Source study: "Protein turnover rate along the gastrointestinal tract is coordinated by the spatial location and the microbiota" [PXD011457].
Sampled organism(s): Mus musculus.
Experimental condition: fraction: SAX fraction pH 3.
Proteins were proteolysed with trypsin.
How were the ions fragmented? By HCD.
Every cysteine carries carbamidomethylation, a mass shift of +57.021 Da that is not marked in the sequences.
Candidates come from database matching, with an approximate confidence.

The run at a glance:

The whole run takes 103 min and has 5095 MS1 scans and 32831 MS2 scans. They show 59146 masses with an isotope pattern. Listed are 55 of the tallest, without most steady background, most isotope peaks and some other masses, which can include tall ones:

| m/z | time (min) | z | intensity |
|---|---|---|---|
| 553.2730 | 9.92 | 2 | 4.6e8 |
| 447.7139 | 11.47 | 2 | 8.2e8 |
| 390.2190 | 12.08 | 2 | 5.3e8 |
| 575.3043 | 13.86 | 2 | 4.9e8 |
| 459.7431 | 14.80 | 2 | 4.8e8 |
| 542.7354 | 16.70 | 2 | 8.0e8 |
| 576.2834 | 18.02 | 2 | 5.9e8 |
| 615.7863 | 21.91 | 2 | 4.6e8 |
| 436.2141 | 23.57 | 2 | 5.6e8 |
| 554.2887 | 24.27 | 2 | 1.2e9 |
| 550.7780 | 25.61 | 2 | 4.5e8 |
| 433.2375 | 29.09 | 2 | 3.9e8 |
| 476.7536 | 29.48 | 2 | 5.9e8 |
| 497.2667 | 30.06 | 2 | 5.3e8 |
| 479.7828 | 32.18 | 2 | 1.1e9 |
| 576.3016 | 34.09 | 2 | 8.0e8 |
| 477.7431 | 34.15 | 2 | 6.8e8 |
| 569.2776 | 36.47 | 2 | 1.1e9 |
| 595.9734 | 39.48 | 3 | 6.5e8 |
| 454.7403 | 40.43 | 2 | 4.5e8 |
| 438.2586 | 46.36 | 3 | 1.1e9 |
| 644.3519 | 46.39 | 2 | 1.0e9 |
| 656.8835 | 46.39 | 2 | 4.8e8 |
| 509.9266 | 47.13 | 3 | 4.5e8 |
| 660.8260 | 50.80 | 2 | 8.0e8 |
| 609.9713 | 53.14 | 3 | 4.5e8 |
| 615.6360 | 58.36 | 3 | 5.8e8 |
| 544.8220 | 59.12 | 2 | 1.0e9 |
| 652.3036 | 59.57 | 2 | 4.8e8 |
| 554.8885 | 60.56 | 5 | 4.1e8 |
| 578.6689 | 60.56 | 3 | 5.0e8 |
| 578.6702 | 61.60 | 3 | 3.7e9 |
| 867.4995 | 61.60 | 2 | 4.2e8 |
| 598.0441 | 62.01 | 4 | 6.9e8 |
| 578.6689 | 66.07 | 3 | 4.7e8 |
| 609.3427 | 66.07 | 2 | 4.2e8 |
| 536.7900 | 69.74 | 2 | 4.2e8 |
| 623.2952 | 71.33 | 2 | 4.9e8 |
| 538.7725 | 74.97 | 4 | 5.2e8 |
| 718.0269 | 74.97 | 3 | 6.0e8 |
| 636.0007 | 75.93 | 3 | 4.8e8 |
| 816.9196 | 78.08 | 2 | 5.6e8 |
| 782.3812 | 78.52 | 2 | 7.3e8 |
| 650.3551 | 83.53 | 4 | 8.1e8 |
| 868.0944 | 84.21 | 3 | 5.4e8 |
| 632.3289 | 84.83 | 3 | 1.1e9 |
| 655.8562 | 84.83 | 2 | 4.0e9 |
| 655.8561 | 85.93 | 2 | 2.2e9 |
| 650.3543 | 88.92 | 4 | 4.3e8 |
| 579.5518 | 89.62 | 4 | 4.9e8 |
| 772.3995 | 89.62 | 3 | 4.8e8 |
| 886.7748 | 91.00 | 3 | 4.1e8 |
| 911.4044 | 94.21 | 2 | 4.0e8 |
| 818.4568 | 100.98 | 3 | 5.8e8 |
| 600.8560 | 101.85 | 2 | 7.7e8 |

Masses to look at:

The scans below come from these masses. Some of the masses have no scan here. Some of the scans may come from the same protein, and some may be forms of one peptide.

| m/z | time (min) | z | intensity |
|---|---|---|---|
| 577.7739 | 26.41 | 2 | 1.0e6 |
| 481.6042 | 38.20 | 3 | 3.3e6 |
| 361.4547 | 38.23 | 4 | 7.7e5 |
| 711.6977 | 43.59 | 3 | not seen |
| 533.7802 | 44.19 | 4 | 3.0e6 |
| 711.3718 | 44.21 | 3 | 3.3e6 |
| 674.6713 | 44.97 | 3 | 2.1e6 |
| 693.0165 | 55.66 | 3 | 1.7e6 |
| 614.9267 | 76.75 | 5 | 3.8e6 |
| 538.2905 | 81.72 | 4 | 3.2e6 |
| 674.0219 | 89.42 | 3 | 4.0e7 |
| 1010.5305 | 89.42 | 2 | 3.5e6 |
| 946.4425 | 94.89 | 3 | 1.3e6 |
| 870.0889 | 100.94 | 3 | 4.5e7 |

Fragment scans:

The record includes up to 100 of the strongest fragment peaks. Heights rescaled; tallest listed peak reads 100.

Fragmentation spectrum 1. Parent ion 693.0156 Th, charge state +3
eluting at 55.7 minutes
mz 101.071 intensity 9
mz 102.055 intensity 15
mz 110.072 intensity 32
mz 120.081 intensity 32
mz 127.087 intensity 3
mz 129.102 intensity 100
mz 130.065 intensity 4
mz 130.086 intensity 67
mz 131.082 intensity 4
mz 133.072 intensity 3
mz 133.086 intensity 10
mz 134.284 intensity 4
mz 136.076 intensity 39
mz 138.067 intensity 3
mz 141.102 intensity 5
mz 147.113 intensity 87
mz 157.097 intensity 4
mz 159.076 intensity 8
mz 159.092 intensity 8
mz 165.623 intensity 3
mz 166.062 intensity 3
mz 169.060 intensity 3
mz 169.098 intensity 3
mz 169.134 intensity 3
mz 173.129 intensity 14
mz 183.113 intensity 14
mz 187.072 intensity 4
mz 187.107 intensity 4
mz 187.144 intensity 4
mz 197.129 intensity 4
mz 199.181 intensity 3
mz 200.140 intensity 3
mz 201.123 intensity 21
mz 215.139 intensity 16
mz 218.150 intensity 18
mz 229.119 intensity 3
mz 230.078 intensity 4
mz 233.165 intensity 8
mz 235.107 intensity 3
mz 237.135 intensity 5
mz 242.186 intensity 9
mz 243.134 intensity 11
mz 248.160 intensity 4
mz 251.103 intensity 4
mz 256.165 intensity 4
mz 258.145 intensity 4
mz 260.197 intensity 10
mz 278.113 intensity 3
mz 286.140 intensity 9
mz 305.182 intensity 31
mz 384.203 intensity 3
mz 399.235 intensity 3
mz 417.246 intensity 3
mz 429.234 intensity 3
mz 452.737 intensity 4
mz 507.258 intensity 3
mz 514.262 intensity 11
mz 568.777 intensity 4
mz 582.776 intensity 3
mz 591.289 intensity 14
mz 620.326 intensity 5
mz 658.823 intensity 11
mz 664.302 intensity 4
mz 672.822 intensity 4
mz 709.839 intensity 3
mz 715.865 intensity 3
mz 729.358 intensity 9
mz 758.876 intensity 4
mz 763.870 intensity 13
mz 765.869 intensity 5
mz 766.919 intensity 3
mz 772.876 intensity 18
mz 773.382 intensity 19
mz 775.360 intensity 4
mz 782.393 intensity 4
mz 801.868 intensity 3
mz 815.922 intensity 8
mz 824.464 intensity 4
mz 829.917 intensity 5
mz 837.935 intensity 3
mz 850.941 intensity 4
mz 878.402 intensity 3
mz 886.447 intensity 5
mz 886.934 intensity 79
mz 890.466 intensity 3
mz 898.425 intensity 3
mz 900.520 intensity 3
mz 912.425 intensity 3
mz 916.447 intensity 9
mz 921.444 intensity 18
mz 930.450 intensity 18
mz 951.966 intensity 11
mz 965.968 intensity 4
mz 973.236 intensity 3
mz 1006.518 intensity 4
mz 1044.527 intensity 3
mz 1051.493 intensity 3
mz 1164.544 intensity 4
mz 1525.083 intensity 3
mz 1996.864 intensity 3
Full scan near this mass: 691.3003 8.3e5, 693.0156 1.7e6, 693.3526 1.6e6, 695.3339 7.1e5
What each peak is:
m/z 129.102: y1-H2O
m/z 147.113: y1
m/z 886.934: b14^2
m/z 130.086: y1-NH3
m/z 136.076: immonium Y
m/z 120.081: immonium F
m/z 305.182: y3
m/z 201.123: y2-NH3
m/z 773.382: y13-H2O^2
m/z 930.450: b15^2
m/z 218.150: y2
m/z 921.444: b15-H2O^2
m/z 772.876: b12^2
m/z 215.139: a2
m/z 102.055: immonium E
m/z 591.289: b9^2
m/z 763.870: b12-H2O^2
m/z 514.262: b4
m/z 243.134: b2
m/z 729.358: b11^2
m/z 159.076: int(SA)
m/z 886.447: b7-H2O
m/z 620.326: y6
m/z 1164.544: b9-NH3
m/z 782.393: y13^2
m/z 672.822: b10^2
m/z 131.082: int(SA-CO)
m/z 258.145: y5-H2O^2
m/z 664.302: b10-NH3^2
m/z 452.737: b7^2
m/z 965.968: b16^2
m/z 582.776: b9-NH3^2
m/z 229.119: int(LD)
m/z 399.235: b3
m/z 278.113: int(YN)
m/z 429.234: int(LSLD)
m/z 200.140: y2-H2O
m/z 235.107: int(FS)
Best candidate: LERDFSRYNYLSLDSAK - 0.99

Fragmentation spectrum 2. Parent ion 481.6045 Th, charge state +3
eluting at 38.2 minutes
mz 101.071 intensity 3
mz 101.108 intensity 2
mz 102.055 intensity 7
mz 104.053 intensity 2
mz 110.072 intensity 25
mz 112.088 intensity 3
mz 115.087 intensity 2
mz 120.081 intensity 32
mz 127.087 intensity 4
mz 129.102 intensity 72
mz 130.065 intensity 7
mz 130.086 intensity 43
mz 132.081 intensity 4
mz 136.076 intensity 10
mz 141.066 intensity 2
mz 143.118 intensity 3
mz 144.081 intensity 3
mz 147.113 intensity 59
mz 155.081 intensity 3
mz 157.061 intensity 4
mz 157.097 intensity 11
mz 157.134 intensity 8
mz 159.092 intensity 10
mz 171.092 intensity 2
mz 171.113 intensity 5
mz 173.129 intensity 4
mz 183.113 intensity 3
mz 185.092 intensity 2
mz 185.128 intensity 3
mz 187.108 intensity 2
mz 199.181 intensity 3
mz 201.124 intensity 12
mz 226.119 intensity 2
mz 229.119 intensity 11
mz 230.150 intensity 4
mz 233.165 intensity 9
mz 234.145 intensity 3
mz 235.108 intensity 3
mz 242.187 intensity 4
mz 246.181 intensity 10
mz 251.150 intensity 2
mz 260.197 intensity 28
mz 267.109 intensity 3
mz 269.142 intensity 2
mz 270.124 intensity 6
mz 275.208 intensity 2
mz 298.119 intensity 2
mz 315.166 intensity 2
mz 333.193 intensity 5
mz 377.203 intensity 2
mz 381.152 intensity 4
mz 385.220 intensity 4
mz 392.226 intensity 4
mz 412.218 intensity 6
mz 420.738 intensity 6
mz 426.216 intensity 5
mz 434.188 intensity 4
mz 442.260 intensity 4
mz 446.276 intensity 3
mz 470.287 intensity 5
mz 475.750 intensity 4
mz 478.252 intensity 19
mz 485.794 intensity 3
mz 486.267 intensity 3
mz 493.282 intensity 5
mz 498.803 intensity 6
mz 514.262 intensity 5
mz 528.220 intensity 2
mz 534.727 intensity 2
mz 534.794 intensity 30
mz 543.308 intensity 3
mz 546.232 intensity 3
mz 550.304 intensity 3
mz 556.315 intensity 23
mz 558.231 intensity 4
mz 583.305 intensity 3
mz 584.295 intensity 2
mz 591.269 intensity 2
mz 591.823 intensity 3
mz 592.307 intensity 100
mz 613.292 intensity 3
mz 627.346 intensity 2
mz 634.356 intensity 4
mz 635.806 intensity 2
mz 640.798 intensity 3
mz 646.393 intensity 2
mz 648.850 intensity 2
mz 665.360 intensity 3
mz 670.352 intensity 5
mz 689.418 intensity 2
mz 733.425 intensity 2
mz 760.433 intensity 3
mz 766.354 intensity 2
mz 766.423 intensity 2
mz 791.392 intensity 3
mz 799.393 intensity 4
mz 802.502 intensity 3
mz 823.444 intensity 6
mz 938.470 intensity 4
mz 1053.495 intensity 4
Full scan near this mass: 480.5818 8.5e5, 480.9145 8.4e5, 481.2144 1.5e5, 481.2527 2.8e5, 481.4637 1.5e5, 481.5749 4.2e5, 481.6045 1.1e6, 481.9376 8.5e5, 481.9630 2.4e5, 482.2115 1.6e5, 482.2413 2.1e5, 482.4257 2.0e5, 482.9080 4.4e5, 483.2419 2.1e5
What each peak is:
m/z 592.307: b10^2
m/z 129.102: y1-H2O
m/z 147.113: y1
m/z 130.086: y1-NH3
m/z 534.794: b9^2
m/z 260.197: y2
m/z 201.124: a2
m/z 229.119: b2
m/z 102.055: immonium E
m/z 823.444: b7-NH3
m/z 420.738: b7^2
m/z 171.113: int(GL)
m/z 514.262: b4
m/z 242.187: y2-H2O
m/z 385.220: b3
m/z 392.226: b6^2
m/z 665.360: y11^2
m/z 486.267: a4
m/z 143.118: int(GL-CO)
m/z 583.305: b10-H2O^2
m/z 112.088: immonium R-NH3
m/z 766.423: b6-NH3
m/z 627.346: b5
m/z 648.850: b11^2
m/z 101.108: immonium K
Best candidate: LDRELRGLDDIK - 0.98

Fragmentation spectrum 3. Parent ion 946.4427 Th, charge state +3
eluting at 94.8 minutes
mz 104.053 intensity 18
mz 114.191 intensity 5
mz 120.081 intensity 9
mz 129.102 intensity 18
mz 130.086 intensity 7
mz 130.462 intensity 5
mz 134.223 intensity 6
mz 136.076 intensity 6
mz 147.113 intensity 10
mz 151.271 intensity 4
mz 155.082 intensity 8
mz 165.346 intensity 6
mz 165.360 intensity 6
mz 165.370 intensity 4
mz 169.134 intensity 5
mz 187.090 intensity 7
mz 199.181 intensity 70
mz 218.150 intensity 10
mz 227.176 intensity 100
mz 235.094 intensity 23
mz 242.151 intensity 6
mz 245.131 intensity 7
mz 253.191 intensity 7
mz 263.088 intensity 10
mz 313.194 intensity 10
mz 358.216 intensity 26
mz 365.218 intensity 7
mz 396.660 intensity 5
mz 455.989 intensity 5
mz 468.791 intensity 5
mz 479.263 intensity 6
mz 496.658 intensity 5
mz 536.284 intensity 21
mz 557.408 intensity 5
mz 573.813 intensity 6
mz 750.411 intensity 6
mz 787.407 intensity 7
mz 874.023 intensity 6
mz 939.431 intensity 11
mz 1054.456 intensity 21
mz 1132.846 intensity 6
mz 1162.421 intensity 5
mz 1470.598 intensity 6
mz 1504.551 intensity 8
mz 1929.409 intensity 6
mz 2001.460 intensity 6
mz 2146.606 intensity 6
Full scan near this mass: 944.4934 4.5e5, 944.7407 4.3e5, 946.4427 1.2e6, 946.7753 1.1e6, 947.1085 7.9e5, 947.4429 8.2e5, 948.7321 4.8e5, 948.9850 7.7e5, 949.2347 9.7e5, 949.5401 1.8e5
What each peak is:
m/z 227.176: b2
m/z 199.181: a2
m/z 358.216: b3
m/z 235.094: int(MM-CO)
m/z 536.284: y5
m/z 1054.456: y19^2
m/z 104.053: immonium M
m/z 129.102: y1-H2O
m/z 939.431: y17^2
m/z 218.150: y2
m/z 263.088: int(MM)
m/z 147.113: y1
m/z 120.081: immonium F
m/z 365.218: y3
m/z 245.131: int(LM)
m/z 130.086: y1-NH3
m/z 242.151: int(AGI)
m/z 750.411: y7
m/z 136.076: immonium Y
m/z 479.263: y4
Best candidate: LLMMAGIDDCYTSARGCTATLGNFAK - 0.90

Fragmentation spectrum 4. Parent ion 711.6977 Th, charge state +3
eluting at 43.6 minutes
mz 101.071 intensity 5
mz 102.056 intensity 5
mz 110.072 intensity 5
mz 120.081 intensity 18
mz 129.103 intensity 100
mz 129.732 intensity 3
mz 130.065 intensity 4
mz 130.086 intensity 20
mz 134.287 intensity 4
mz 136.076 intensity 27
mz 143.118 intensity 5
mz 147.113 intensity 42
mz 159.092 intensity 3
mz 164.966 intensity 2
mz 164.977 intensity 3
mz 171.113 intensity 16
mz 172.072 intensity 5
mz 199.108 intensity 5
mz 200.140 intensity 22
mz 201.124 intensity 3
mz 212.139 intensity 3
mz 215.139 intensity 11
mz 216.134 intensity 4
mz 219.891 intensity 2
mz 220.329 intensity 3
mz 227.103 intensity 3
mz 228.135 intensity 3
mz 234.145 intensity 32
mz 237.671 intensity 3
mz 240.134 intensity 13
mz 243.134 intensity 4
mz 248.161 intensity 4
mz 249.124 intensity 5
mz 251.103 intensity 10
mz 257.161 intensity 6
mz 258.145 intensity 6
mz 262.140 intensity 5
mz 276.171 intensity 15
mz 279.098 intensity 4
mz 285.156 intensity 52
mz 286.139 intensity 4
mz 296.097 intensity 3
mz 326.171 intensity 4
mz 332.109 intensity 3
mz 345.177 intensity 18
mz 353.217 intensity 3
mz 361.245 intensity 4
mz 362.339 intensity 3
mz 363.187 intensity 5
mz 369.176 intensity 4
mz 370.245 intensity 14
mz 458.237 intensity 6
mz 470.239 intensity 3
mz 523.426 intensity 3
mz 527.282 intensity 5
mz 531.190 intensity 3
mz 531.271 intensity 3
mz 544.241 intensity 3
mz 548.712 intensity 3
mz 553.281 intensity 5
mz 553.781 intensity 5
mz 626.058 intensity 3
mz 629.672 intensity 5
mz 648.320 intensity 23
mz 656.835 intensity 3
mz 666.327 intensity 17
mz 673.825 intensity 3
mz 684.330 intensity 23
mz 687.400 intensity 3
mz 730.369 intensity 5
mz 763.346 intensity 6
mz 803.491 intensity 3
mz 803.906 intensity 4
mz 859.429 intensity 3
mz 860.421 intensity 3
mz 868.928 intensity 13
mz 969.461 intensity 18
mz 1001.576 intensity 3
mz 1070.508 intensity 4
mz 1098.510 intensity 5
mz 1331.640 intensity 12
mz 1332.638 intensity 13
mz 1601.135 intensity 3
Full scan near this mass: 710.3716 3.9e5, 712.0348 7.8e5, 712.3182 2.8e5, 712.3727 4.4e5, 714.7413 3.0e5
What each peak is:
m/z 129.103: y1-H2O
m/z 285.156: b3
m/z 147.113: y1
m/z 234.145: y2
m/z 684.330: int(PESRVN(+0.98))
m/z 648.320: y6
m/z 130.086: y1-NH3
m/z 345.177: y3-H2O
m/z 120.081: immonium F
m/z 666.327: y12^2
m/z 171.113: b2
m/z 1332.638: y12 M+1
m/z 1331.640: y12
m/z 763.346: y7
m/z 458.237: int(SRVN(+0.98))
m/z 257.161: a3
m/z 553.781: y10^2 M+1
m/z 363.187: y3
m/z 102.056: immonium E
m/z 730.369: y13^2
m/z 527.282: b5
m/z 143.118: a2
m/z 553.281: y10^2
m/z 803.906: y14^2
m/z 286.139: int(N(+0.98)GL)
m/z 216.134: y2-H2O
m/z 470.239: int(PESR)
m/z 859.429: y15-H2O^2
m/z 332.109: int(DES)
Best candidate: LGNIEFKPESRVN(+0.98)GLDESK - 0.99

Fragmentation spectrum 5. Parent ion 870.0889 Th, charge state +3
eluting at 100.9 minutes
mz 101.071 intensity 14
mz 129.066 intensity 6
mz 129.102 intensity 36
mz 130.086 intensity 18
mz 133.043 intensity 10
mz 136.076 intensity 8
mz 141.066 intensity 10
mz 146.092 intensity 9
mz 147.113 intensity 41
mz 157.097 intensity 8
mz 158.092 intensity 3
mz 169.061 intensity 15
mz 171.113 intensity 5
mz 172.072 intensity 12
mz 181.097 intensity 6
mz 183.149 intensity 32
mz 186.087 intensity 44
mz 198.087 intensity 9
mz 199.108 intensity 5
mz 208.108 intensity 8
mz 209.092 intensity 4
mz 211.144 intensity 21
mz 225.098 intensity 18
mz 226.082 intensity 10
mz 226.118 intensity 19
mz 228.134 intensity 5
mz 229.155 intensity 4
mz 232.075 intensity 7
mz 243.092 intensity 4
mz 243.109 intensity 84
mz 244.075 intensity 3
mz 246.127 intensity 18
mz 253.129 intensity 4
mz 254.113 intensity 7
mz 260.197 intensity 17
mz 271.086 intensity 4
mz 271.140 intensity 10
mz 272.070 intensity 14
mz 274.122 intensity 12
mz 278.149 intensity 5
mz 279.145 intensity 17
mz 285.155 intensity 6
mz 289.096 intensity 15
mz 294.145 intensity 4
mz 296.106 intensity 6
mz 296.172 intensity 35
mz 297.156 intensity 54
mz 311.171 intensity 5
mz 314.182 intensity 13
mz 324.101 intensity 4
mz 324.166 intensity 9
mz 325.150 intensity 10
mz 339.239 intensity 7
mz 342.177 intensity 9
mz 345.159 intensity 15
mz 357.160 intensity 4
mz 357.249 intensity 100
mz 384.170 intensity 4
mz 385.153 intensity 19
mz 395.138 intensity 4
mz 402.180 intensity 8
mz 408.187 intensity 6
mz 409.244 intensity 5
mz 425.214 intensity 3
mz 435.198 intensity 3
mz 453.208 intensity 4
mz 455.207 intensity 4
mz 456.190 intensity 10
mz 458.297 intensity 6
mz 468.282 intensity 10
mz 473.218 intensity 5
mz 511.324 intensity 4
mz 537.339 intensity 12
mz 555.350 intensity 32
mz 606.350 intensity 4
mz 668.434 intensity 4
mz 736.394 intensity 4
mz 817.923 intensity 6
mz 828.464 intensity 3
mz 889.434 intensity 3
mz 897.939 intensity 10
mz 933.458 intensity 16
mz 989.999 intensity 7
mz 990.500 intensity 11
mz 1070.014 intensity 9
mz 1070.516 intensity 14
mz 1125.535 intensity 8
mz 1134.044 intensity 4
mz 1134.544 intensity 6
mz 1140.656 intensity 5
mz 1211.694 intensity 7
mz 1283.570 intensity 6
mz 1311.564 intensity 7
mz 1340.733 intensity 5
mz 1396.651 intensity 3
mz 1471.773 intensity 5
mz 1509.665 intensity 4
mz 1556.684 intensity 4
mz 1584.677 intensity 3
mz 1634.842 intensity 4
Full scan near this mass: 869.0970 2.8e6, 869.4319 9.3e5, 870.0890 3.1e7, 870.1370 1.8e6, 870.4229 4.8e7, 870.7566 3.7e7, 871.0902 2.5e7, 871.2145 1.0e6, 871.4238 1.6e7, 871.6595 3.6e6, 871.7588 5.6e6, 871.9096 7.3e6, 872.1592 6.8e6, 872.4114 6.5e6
What each peak is:
m/z 357.249: y3
m/z 243.109: b3
m/z 186.087: b2
m/z 147.113: y1
m/z 129.102: y1-H2O
m/z 183.149: int(IP-CO)
m/z 555.350: y5
m/z 211.144: int(IP)
m/z 246.127: int(CL-CO)
m/z 130.086: y1-NH3
m/z 225.098: b3-H2O
m/z 260.197: y2
m/z 933.458: y16^2
m/z 345.159: int(CLA)
m/z 289.096: int(QC)
m/z 169.061: b2-NH3
m/z 1070.516: y18^2 M+1
m/z 101.071: immonium Q
m/z 314.182: a4
m/z 274.122: int(CL)
m/z 537.339: y5-H2O
m/z 172.072: int(NG)
m/z 990.500: y17^2 M+1
m/z 897.939: y15^2
m/z 226.082: b3-NH3
m/z 271.140: int(NGV)
m/z 133.043: immonium C(cam)
m/z 325.150: b4-NH3
m/z 342.177: b4
m/z 1070.014: y18^2
m/z 324.166: b4-H2O
m/z 157.097: int(GV)
m/z 402.180: int(QCL)
m/z 1125.535: y19-NH3^2
m/z 136.076: immonium Y
m/z 989.999: y17^2
m/z 339.239: y3-H2O
m/z 232.075: int(AC)
m/z 1211.694: y11
m/z 181.097: int(PT-H2O)
m/z 817.923: y14^2
m/z 129.066: int(AG)
m/z 1134.544: y19^2 M+1
m/z 458.297: y4
m/z 296.106: int(CY-CO)
m/z 285.155: int(GVQ)
m/z 228.134: int(VQ)
m/z 199.108: int(PT)
m/z 1471.773: y13
m/z 1140.656: y10
m/z 473.218: int(QCLA)
m/z 1340.733: y12
m/z 409.244: int(IPTP)
m/z 171.113: int(PT-CO)
m/z 395.138: int(ACY)
m/z 324.101: int(CY)
m/z 453.208: b5-NH3
m/z 668.434: y6
m/z 736.394: y13^2
m/z 606.350: y11^2
m/z 1134.044: y19^2
m/z 1634.842: y14
m/z 828.464: y7
m/z 158.092: a2
Best candidate: ANGVQCLACYMEAGRVCIPTPLK - 0.99

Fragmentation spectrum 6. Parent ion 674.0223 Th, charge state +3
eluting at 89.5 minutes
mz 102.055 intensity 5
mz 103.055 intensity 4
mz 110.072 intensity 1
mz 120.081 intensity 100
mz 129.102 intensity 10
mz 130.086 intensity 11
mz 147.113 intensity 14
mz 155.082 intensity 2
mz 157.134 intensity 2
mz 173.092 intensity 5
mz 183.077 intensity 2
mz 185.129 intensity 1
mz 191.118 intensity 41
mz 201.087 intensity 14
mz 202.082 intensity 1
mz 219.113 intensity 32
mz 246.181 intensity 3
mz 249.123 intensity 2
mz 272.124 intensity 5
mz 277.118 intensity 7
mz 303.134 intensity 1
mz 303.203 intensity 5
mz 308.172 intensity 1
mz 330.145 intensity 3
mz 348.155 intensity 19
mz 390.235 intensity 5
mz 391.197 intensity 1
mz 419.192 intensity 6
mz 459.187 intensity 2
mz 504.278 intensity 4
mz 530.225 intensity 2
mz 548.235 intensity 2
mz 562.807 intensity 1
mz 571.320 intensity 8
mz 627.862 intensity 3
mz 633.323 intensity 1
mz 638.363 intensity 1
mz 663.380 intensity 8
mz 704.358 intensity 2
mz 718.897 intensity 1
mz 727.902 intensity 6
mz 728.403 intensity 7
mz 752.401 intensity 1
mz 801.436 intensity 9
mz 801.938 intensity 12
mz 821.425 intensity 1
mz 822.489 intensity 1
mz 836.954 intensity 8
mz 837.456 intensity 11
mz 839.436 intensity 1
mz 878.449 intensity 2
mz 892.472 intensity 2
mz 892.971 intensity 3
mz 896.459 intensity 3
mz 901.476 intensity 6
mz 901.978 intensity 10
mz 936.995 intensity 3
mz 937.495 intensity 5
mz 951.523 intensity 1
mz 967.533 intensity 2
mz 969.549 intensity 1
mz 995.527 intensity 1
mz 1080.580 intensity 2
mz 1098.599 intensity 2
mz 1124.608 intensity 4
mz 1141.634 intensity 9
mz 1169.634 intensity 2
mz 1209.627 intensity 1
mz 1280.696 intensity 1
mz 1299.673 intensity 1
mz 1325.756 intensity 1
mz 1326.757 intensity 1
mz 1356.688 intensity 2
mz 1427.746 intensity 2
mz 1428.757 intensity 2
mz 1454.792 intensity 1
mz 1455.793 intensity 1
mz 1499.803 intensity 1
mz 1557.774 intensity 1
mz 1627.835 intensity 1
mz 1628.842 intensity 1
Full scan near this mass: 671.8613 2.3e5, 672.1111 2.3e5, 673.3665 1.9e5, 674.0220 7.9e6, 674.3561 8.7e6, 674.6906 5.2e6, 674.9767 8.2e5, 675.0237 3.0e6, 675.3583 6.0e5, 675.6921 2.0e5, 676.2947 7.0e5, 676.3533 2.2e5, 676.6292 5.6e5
What each peak is:
m/z 120.081: immonium F
m/z 191.118: a2
m/z 219.113: b2
m/z 348.155: b3
m/z 201.087: int(AE)
m/z 147.113: y1
m/z 801.938: y15^2 M+1
m/z 837.456: y16^2 M+1
m/z 130.086: y1-NH3
m/z 901.978: y17^2 M+1
m/z 129.102: y1-H2O
m/z 1141.634: y11
m/z 801.436: y15^2
m/z 836.954: y16^2
m/z 571.320: y11^2
m/z 663.380: y13^2
m/z 277.118: int(FE)
m/z 728.403: y14^2 M+1
m/z 901.476: y17^2
m/z 727.902: y14^2
m/z 419.192: b4
m/z 173.092: int(AE-CO)
m/z 937.495: y18^2 M+1
m/z 272.124: int(AEA)
m/z 303.203: y3
m/z 390.235: y4
m/z 102.055: immonium E
m/z 1124.608: y11-NH3
m/z 504.278: y5
m/z 246.181: y2
m/z 936.995: y18^2
m/z 330.145: b3-H2O
m/z 892.971: y17-NH3^2
m/z 627.862: y12^2
m/z 249.123: int(FE-CO)
m/z 704.358: y7
m/z 157.134: int(AI-CO)
m/z 183.077: int(AE-H2O)
m/z 892.472: y17-H2O^2
m/z 1455.793: y14 M+1
m/z 718.897: y14-H2O^2
m/z 1326.757: y13 M+1
m/z 391.197: a4
m/z 1325.756: y13
m/z 633.323: y6
m/z 638.363: int(PRALAE)
m/z 562.807: y11-NH3^2
m/z 1299.673: b12-NH3
m/z 185.129: int(AI)
m/z 1454.792: y14
m/z 202.082: int(NS)
Best candidate: FAEAFEAIPRALAENSGVK - 0.99

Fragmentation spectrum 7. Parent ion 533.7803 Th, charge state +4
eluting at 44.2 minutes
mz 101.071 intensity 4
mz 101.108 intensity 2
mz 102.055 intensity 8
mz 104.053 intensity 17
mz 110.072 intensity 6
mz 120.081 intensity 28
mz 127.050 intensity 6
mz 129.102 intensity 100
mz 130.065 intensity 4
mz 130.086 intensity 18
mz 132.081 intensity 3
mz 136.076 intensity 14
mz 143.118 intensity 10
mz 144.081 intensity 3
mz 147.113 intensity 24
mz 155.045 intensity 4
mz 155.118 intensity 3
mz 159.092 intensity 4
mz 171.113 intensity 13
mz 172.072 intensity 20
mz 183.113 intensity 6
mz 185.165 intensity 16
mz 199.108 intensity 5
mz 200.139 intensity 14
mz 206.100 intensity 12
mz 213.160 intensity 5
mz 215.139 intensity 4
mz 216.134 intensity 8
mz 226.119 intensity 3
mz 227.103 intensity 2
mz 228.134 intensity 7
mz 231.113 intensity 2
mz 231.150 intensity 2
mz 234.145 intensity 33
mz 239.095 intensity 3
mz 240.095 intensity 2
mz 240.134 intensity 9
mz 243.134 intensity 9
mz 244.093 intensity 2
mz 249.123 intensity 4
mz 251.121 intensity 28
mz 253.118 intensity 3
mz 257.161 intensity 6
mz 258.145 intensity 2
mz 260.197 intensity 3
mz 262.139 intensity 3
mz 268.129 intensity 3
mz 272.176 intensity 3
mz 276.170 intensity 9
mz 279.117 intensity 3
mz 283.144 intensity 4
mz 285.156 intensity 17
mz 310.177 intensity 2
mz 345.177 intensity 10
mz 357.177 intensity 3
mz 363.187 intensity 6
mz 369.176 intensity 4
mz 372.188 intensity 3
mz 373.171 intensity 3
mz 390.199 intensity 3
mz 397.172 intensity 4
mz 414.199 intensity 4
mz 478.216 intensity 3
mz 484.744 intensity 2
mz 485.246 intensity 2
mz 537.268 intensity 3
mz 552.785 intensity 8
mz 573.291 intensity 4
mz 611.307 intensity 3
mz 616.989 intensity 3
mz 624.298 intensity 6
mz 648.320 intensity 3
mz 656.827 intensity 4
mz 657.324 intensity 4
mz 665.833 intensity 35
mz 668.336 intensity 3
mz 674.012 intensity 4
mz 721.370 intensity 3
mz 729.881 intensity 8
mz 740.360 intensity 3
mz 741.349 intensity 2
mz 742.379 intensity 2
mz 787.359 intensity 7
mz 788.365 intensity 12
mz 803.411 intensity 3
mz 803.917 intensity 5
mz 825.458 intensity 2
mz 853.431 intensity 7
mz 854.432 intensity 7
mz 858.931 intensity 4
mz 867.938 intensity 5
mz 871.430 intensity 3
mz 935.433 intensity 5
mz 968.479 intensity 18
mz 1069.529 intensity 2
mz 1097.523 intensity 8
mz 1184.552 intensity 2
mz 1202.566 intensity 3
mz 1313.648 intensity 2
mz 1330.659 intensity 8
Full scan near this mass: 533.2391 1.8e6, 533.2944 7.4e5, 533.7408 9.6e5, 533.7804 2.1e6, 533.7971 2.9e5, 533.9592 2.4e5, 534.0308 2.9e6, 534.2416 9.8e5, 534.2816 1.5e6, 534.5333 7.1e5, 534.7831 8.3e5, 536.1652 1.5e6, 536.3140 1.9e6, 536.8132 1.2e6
Relative to scan 4, the neutral mass is about 0.98 Da lighter. The peaks in common include that scan's b2, b3, y1, y2, y3 and y6. Shifted by that mass, divided by the ion's charge: scan 4's y10^2 to 552.785, y12 to 1330.659, y12^2 to 665.833, y13^2 to 729.881, y14^2 to 803.411.
What each peak is:
m/z 129.102: y1-H2O
m/z 665.833: y12^2
m/z 234.145: y2
m/z 120.081: immonium F
m/z 147.113: y1
m/z 130.086: y1-NH3
m/z 285.156: b3
m/z 171.113: b2
m/z 345.177: y3-H2O
m/z 143.118: a2
m/z 552.785: y10^2
m/z 216.134: y2-H2O
m/z 729.881: y13^2
m/z 102.055: immonium E
m/z 1330.659: y12
m/z 257.161: a3
m/z 363.187: y3
m/z 803.917: y14^2 M+1
m/z 867.938: y15^2
m/z 657.324: b6-NH3
m/z 573.291: y5-H2O
m/z 656.827: y12-H2O^2
m/z 414.199: int(GNIE)
m/z 858.931: y15-H2O^2
m/z 648.320: y6
m/z 803.411: y14^2
m/z 373.171: y7-NH3^2
m/z 478.216: y4
m/z 268.129: b3-NH3
m/z 721.370: y13-NH3^2
m/z 357.177: int(NIE)
m/z 101.108: immonium K
Best candidate: LGNIEFKPESRVNGLDESK - 0.99
Further peaks fit a co-eluting peptide: MFYSFQDK, 2+, precursor 533.24. Ions: y2 262.139, b2 279.117, y3 390.199, y4 537.268, y5 624.298, y6 787.359

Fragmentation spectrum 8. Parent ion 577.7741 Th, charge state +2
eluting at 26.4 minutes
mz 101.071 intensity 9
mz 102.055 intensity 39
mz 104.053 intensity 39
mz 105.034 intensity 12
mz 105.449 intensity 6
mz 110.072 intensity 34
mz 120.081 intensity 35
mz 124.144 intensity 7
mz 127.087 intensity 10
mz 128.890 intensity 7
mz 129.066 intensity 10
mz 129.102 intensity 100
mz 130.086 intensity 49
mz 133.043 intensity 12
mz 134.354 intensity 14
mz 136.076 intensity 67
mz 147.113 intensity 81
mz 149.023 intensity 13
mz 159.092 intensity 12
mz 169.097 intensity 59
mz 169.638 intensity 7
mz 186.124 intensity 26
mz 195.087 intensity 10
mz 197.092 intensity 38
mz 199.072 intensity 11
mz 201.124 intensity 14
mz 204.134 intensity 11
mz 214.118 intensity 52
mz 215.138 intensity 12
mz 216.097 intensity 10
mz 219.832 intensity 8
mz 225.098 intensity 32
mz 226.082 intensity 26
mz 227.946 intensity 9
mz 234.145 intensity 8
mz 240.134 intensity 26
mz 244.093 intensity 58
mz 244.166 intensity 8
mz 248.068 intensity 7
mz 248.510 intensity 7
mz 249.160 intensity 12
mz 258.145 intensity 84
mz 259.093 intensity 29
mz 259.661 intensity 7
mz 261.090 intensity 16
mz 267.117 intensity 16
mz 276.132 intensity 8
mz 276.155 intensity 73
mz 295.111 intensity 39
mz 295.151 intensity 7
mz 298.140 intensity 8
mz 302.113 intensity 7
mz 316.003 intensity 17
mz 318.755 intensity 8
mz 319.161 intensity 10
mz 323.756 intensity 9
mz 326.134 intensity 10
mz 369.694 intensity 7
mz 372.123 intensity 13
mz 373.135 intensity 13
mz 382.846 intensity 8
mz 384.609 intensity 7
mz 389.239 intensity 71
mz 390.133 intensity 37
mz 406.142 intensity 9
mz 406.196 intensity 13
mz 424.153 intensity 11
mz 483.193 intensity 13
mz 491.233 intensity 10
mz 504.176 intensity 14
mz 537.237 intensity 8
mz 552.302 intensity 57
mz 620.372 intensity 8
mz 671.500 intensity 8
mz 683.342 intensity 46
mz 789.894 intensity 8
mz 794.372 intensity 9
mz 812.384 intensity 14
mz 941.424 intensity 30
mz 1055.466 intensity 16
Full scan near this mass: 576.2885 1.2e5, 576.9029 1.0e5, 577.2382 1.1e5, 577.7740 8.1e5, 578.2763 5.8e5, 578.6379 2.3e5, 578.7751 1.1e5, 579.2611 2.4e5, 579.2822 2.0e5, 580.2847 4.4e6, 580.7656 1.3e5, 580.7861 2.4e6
What each peak is:
m/z 129.102: y1-H2O
m/z 258.145: y2-H2O
m/z 147.113: y1
m/z 276.155: y2
m/z 389.239: y3
m/z 136.076: immonium Y
m/z 244.093: int(NE)
m/z 552.302: y4
m/z 214.118: b2
m/z 130.086: y1-NH3
m/z 683.342: y5
m/z 104.053: immonium M
m/z 295.111: int(MY)
m/z 102.055: immonium E
m/z 197.092: b2-NH3
m/z 390.133: int(EEM)
m/z 941.424: y7
m/z 259.093: int(EE)
m/z 186.124: a2
m/z 226.082: int(NE-H2O)
m/z 261.090: int(EM)
m/z 1055.466: y8
m/z 267.117: int(MY-CO)
m/z 812.384: y6
m/z 504.176: int(NEEM)
m/z 373.135: int(NEE)
m/z 406.196: int(YIE)
m/z 372.123: int(EEM-H2O)
m/z 424.153: int(EMY)
m/z 216.097: int(NE-CO)
m/z 326.134: b3-NH3
m/z 794.372: y6-H2O
m/z 406.142: int(EMY-H2O)
m/z 537.237: int(EMYI)
Best candidate: VNEEMYIEK - 0.99

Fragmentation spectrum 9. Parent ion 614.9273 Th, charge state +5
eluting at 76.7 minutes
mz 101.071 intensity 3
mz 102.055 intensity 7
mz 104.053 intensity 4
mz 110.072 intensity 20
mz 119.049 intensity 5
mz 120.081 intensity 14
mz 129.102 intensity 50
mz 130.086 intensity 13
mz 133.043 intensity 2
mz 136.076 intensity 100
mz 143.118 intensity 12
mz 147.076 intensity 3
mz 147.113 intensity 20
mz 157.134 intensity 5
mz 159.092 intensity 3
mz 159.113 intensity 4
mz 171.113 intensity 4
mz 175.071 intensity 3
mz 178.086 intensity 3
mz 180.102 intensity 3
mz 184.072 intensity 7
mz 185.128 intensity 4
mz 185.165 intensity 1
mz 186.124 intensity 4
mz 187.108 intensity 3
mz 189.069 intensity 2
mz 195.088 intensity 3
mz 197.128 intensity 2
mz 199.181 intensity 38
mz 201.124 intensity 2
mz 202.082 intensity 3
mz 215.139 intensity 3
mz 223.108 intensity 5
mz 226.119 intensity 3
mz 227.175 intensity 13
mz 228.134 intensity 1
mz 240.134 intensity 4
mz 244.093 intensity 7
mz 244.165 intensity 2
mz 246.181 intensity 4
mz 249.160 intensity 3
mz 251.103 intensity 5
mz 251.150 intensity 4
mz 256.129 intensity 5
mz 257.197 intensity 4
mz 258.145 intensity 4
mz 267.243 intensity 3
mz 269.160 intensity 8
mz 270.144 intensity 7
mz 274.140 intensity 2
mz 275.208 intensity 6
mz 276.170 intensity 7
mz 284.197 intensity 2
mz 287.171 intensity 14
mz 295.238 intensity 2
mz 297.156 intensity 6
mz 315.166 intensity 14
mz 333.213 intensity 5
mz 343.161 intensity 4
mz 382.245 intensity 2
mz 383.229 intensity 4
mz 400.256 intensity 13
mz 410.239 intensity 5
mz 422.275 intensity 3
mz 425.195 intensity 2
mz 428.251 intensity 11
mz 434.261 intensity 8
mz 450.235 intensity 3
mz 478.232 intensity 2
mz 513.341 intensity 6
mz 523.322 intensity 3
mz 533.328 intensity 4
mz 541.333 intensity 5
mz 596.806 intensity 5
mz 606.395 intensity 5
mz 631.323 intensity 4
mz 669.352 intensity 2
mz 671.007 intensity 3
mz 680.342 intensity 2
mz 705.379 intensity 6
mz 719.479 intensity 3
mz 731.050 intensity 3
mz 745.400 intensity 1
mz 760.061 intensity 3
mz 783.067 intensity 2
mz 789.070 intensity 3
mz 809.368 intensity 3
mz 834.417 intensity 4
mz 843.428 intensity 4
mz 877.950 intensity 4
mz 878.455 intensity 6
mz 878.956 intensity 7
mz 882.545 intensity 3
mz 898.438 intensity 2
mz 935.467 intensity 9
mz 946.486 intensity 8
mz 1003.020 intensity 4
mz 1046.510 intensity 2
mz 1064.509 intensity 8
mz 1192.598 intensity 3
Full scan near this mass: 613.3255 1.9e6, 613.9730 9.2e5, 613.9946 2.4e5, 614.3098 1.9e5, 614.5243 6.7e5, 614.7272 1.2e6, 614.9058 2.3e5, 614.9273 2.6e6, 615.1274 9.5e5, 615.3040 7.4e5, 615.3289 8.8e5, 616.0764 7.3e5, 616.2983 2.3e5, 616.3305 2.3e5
What each peak is:
m/z 136.076: immonium Y
m/z 129.102: y1-H2O
m/z 199.181: a2
m/z 110.072: immonium H
m/z 147.113: y1
m/z 120.081: immonium F
m/z 315.166: int(LGSG)
m/z 227.175: b2
m/z 130.086: y1-NH3
m/z 400.256: a5
m/z 143.118: int(LG-CO)
m/z 428.251: b5
m/z 935.467: y9
m/z 946.486: y17^2
m/z 1064.509: y10
m/z 434.261: y4
m/z 102.055: immonium E
m/z 184.072: int(GSG-H2O)
m/z 276.170: int(FK)
m/z 705.379: y7
m/z 878.455: b9
m/z 513.341: a6
m/z 596.806: y11^2
m/z 333.213: y3
m/z 541.333: b6
m/z 410.239: b5-H2O
m/z 256.129: int(SSV-H2O)
m/z 251.103: int(YS)
m/z 223.108: int(YS-CO)
m/z 171.113: int(LG)
m/z 533.328: y5
m/z 877.950: y16^2
m/z 246.181: y2
m/z 631.323: y17^3
m/z 251.150: int(LH)
m/z 104.053: immonium M
m/z 843.428: y23^3
m/z 258.145: int(KE)
m/z 240.134: int(KE-H2O)
m/z 834.417: y8
m/z 1003.020: y18^2
m/z 159.113: int(SV-CO)
m/z 257.197: int(KK)
m/z 1192.598: y11
m/z 175.071: int(SS)
m/z 202.082: int(GSG)
m/z 195.088: int(HG)
m/z 187.108: int(SV)
m/z 789.070: y22^3
m/z 760.061: y21^3
m/z 523.322: b6-H2O
m/z 147.076: int(SS-CO)
m/z 731.050: y20^3
m/z 201.124: int(VT)
m/z 189.069: int(GM)
m/z 425.195: int(HGMV)
m/z 284.197: b3
m/z 274.140: int(SSV)
m/z 1046.510: y10-H2O
Best candidate: ILGSGIYSSSVLHGMVFKKETEGDVTSVK via the M+2 peak - 0.99

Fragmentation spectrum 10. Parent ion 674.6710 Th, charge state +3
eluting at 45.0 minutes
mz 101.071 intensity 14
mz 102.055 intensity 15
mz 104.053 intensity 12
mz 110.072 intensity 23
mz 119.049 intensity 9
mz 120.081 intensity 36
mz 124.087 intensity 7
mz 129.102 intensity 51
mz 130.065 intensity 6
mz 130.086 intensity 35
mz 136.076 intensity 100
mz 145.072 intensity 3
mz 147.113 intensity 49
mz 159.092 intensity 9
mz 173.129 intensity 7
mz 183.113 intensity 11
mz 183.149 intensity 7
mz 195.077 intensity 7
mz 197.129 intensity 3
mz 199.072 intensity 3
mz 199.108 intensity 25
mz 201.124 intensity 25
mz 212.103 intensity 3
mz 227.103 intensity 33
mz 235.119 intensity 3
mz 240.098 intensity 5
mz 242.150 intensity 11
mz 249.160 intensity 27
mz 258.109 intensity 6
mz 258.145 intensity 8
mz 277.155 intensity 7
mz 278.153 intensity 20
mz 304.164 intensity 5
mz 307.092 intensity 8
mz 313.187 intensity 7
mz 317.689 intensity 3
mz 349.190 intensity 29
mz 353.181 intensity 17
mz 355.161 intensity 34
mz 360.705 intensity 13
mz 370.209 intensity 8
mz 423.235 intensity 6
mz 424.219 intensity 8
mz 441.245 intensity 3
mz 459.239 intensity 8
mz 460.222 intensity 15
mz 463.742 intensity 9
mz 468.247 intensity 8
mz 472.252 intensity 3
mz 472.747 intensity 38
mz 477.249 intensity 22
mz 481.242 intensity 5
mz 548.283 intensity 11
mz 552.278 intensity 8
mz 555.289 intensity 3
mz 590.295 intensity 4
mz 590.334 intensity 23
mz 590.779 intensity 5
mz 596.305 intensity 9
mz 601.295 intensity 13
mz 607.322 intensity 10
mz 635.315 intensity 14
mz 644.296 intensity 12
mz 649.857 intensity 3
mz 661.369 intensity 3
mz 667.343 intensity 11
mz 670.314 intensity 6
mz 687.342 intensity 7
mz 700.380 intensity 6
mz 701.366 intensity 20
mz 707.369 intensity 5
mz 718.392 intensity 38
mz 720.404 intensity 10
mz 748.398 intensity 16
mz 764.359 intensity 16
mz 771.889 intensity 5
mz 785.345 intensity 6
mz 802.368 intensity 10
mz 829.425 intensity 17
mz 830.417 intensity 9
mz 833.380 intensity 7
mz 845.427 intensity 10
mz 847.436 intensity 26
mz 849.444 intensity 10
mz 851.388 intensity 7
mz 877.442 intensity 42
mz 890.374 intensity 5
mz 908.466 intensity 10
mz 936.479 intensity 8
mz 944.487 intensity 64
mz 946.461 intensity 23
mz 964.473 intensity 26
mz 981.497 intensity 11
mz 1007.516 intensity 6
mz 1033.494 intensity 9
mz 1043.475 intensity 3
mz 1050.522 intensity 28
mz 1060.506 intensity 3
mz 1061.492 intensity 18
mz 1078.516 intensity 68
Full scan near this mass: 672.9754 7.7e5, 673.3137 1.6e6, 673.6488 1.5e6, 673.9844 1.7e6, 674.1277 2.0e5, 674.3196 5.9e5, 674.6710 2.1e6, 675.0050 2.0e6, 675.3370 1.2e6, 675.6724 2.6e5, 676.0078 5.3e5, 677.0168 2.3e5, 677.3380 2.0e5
What each peak is:
m/z 136.076: immonium Y
m/z 1078.516: b9
m/z 944.487: y8
m/z 129.102: y1-H2O
m/z 147.113: y1
m/z 877.442: b7
m/z 472.747: y8^2
m/z 718.392: y6
m/z 130.086: y1-NH3
m/z 355.161: int(PEQ)
m/z 227.103: int(PE)
m/z 349.190: y3
m/z 1050.522: a9
m/z 249.160: a2
m/z 964.473: b8
m/z 847.436: y7
m/z 199.108: int(PE-CO)
m/z 201.124: int(SL)
m/z 946.461: b8-H2O
m/z 590.334: y5
m/z 477.249: y4
m/z 701.366: y6-NH3
m/z 278.153: y2
m/z 1061.492: b9-NH3
m/z 829.425: y7-H2O
m/z 748.398: b6
m/z 102.055: immonium E
m/z 460.222: y4-NH3
m/z 635.315: b5
m/z 101.071: immonium Q
m/z 644.296: b11-NH3^2
m/z 104.053: immonium M
m/z 242.150: int(QL)
m/z 183.113: int(SL-H2O)
m/z 667.343: int(PEQLQA)
m/z 548.283: b4
m/z 849.444: a7
m/z 607.322: a5
m/z 720.404: a6
m/z 596.305: int(PEQLQ)
m/z 463.742: y8-H2O^2
m/z 468.247: int(PEQL)
m/z 459.239: y4-H2O
m/z 370.209: int(QLQ)
m/z 424.219: y7^2
m/z 936.479: a8
m/z 173.129: int(SL-CO)
m/z 277.155: b2
m/z 313.187: int(LQA)
m/z 258.109: int(EQ)
m/z 240.098: int(EQ-H2O)
m/z 1060.506: b9-H2O
m/z 441.245: int(QLQA)
m/z 212.103: int(NP)
m/z 472.252: int(DRSL)
Best candidate: LYDRSLESNPEQLQAMK - 0.99

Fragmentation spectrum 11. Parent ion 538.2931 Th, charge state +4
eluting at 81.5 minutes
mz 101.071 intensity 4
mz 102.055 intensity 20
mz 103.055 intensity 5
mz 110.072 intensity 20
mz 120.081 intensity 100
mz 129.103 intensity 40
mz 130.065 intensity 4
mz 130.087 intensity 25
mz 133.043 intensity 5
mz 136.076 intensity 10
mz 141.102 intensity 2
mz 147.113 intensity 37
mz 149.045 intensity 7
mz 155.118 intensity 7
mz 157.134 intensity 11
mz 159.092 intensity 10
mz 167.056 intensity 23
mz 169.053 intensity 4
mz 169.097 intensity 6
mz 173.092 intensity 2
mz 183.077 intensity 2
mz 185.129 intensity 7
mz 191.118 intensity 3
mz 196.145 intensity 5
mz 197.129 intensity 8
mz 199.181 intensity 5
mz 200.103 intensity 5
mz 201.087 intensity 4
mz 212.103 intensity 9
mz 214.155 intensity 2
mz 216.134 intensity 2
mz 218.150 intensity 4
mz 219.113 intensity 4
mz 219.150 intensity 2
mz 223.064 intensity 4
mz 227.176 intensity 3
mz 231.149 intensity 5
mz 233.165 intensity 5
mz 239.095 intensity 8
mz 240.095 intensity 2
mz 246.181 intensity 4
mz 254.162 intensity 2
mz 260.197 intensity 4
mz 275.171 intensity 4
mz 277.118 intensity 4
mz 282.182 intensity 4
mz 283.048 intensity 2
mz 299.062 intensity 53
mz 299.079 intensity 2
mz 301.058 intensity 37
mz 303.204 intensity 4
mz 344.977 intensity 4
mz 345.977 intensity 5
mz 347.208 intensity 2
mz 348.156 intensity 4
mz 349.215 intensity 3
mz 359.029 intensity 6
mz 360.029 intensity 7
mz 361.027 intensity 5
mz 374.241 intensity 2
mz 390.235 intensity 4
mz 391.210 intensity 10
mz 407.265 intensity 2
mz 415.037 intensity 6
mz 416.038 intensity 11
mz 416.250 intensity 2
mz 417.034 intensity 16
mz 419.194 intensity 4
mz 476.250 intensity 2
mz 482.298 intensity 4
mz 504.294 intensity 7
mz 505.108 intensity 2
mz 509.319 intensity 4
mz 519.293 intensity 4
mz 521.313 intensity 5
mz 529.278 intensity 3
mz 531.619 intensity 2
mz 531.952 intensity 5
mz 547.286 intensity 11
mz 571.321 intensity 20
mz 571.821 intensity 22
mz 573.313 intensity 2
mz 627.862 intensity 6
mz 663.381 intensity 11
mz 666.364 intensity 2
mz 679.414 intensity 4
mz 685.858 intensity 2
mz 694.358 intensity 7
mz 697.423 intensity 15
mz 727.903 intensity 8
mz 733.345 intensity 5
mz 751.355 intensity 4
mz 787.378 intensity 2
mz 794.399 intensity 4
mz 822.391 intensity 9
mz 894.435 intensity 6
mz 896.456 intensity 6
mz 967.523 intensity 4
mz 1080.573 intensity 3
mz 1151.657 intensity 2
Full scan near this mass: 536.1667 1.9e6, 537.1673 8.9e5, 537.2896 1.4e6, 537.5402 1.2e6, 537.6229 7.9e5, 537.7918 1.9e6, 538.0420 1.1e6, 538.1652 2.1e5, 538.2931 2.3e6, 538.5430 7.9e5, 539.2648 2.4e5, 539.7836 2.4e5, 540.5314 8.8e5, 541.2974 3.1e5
What each peak is:
m/z 120.081: immonium F
m/z 129.103: y1-H2O
m/z 147.113: y1
m/z 130.087: y1-NH3
m/z 571.821: y11^2 M+1
m/z 571.321: y11^2
m/z 102.055: immonium E
m/z 547.286: b5
m/z 663.381: y13^2
m/z 727.903: y14^2
m/z 694.358: b6
m/z 894.435: b8
m/z 627.862: y12^2
m/z 246.181: y2
m/z 282.182: int(AIP)
m/z 519.293: a5
m/z 509.319: int(PRALA)
m/z 348.156: int(FAE)
m/z 419.194: int(FAEA)
m/z 390.235: y4
m/z 303.204: y3
m/z 529.278: b5-H2O
m/z 476.250: b4
m/z 347.208: b3
m/z 666.364: b12^2
Best candidate: KFAEAFEAIPRALAENSGVK via the M+2 peak - 0.99

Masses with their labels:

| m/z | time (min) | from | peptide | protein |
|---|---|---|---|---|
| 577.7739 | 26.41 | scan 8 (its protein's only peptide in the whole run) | VNEEMYIEK | Cadps2 (rests on one peptide) |
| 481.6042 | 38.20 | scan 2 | LDRELRGLDDIK | Mov10 |
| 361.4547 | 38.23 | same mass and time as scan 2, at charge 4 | LDRELRGLDDIK | Mov10 |
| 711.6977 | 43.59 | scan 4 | LGNIEFKPESRVN(+0.98)GLDESK | Myo1b |
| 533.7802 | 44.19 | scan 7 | LGNIEFKPESRVNGLDESK | Myo1b |
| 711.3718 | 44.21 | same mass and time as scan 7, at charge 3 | LGNIEFKPESRVNGLDESK | Myo1b |
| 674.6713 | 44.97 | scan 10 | LYDRSLESNPEQLQAMK | Mov10 |
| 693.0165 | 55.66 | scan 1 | LERDFSRYNYLSLDSAK | Myo1b |
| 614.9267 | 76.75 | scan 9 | ILGSGIYSSSVLHGMVFKKETEGDVTSVK via the M+2 peak | Cct8 |
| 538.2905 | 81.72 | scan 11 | KFAEAFEAIPRALAENSGVK via the M+2 peak | Cct8 |
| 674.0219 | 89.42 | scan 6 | FAEAFEAIPRALAENSGVK | Cct8 |
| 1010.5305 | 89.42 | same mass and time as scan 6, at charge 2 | FAEAFEAIPRALAENSGVK | Cct8 |
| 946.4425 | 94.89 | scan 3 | LLMMAGIDDCYTSARGCTATLGNFAK | Rps2 |
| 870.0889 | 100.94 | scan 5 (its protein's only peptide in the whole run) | ANGVQCLACYMEAGRVCIPTPLK | UPAR/Ly6 domain-containing protein (Q9D8K1) (rests on one peptide) |

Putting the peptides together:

- Scans 1, 4 and 7: 2 peptides of Unconventional myosin-Ib (Myo1b, P46735). These scans cover residues 225-241 and 281-299 of its 1107 residues.
- Scans 2 and 10: 2 peptides of Putative helicase MOV-10 (Mov10, P23249). These scans cover residues 493-509 and 848-859 of its 1004 residues.
- Scans 6, 9 and 11: 3 peptides of T-complex protein 1 subunit theta (Cct8, P42932). These scans cover residues 207-235 and 440-459 of its 548 residues.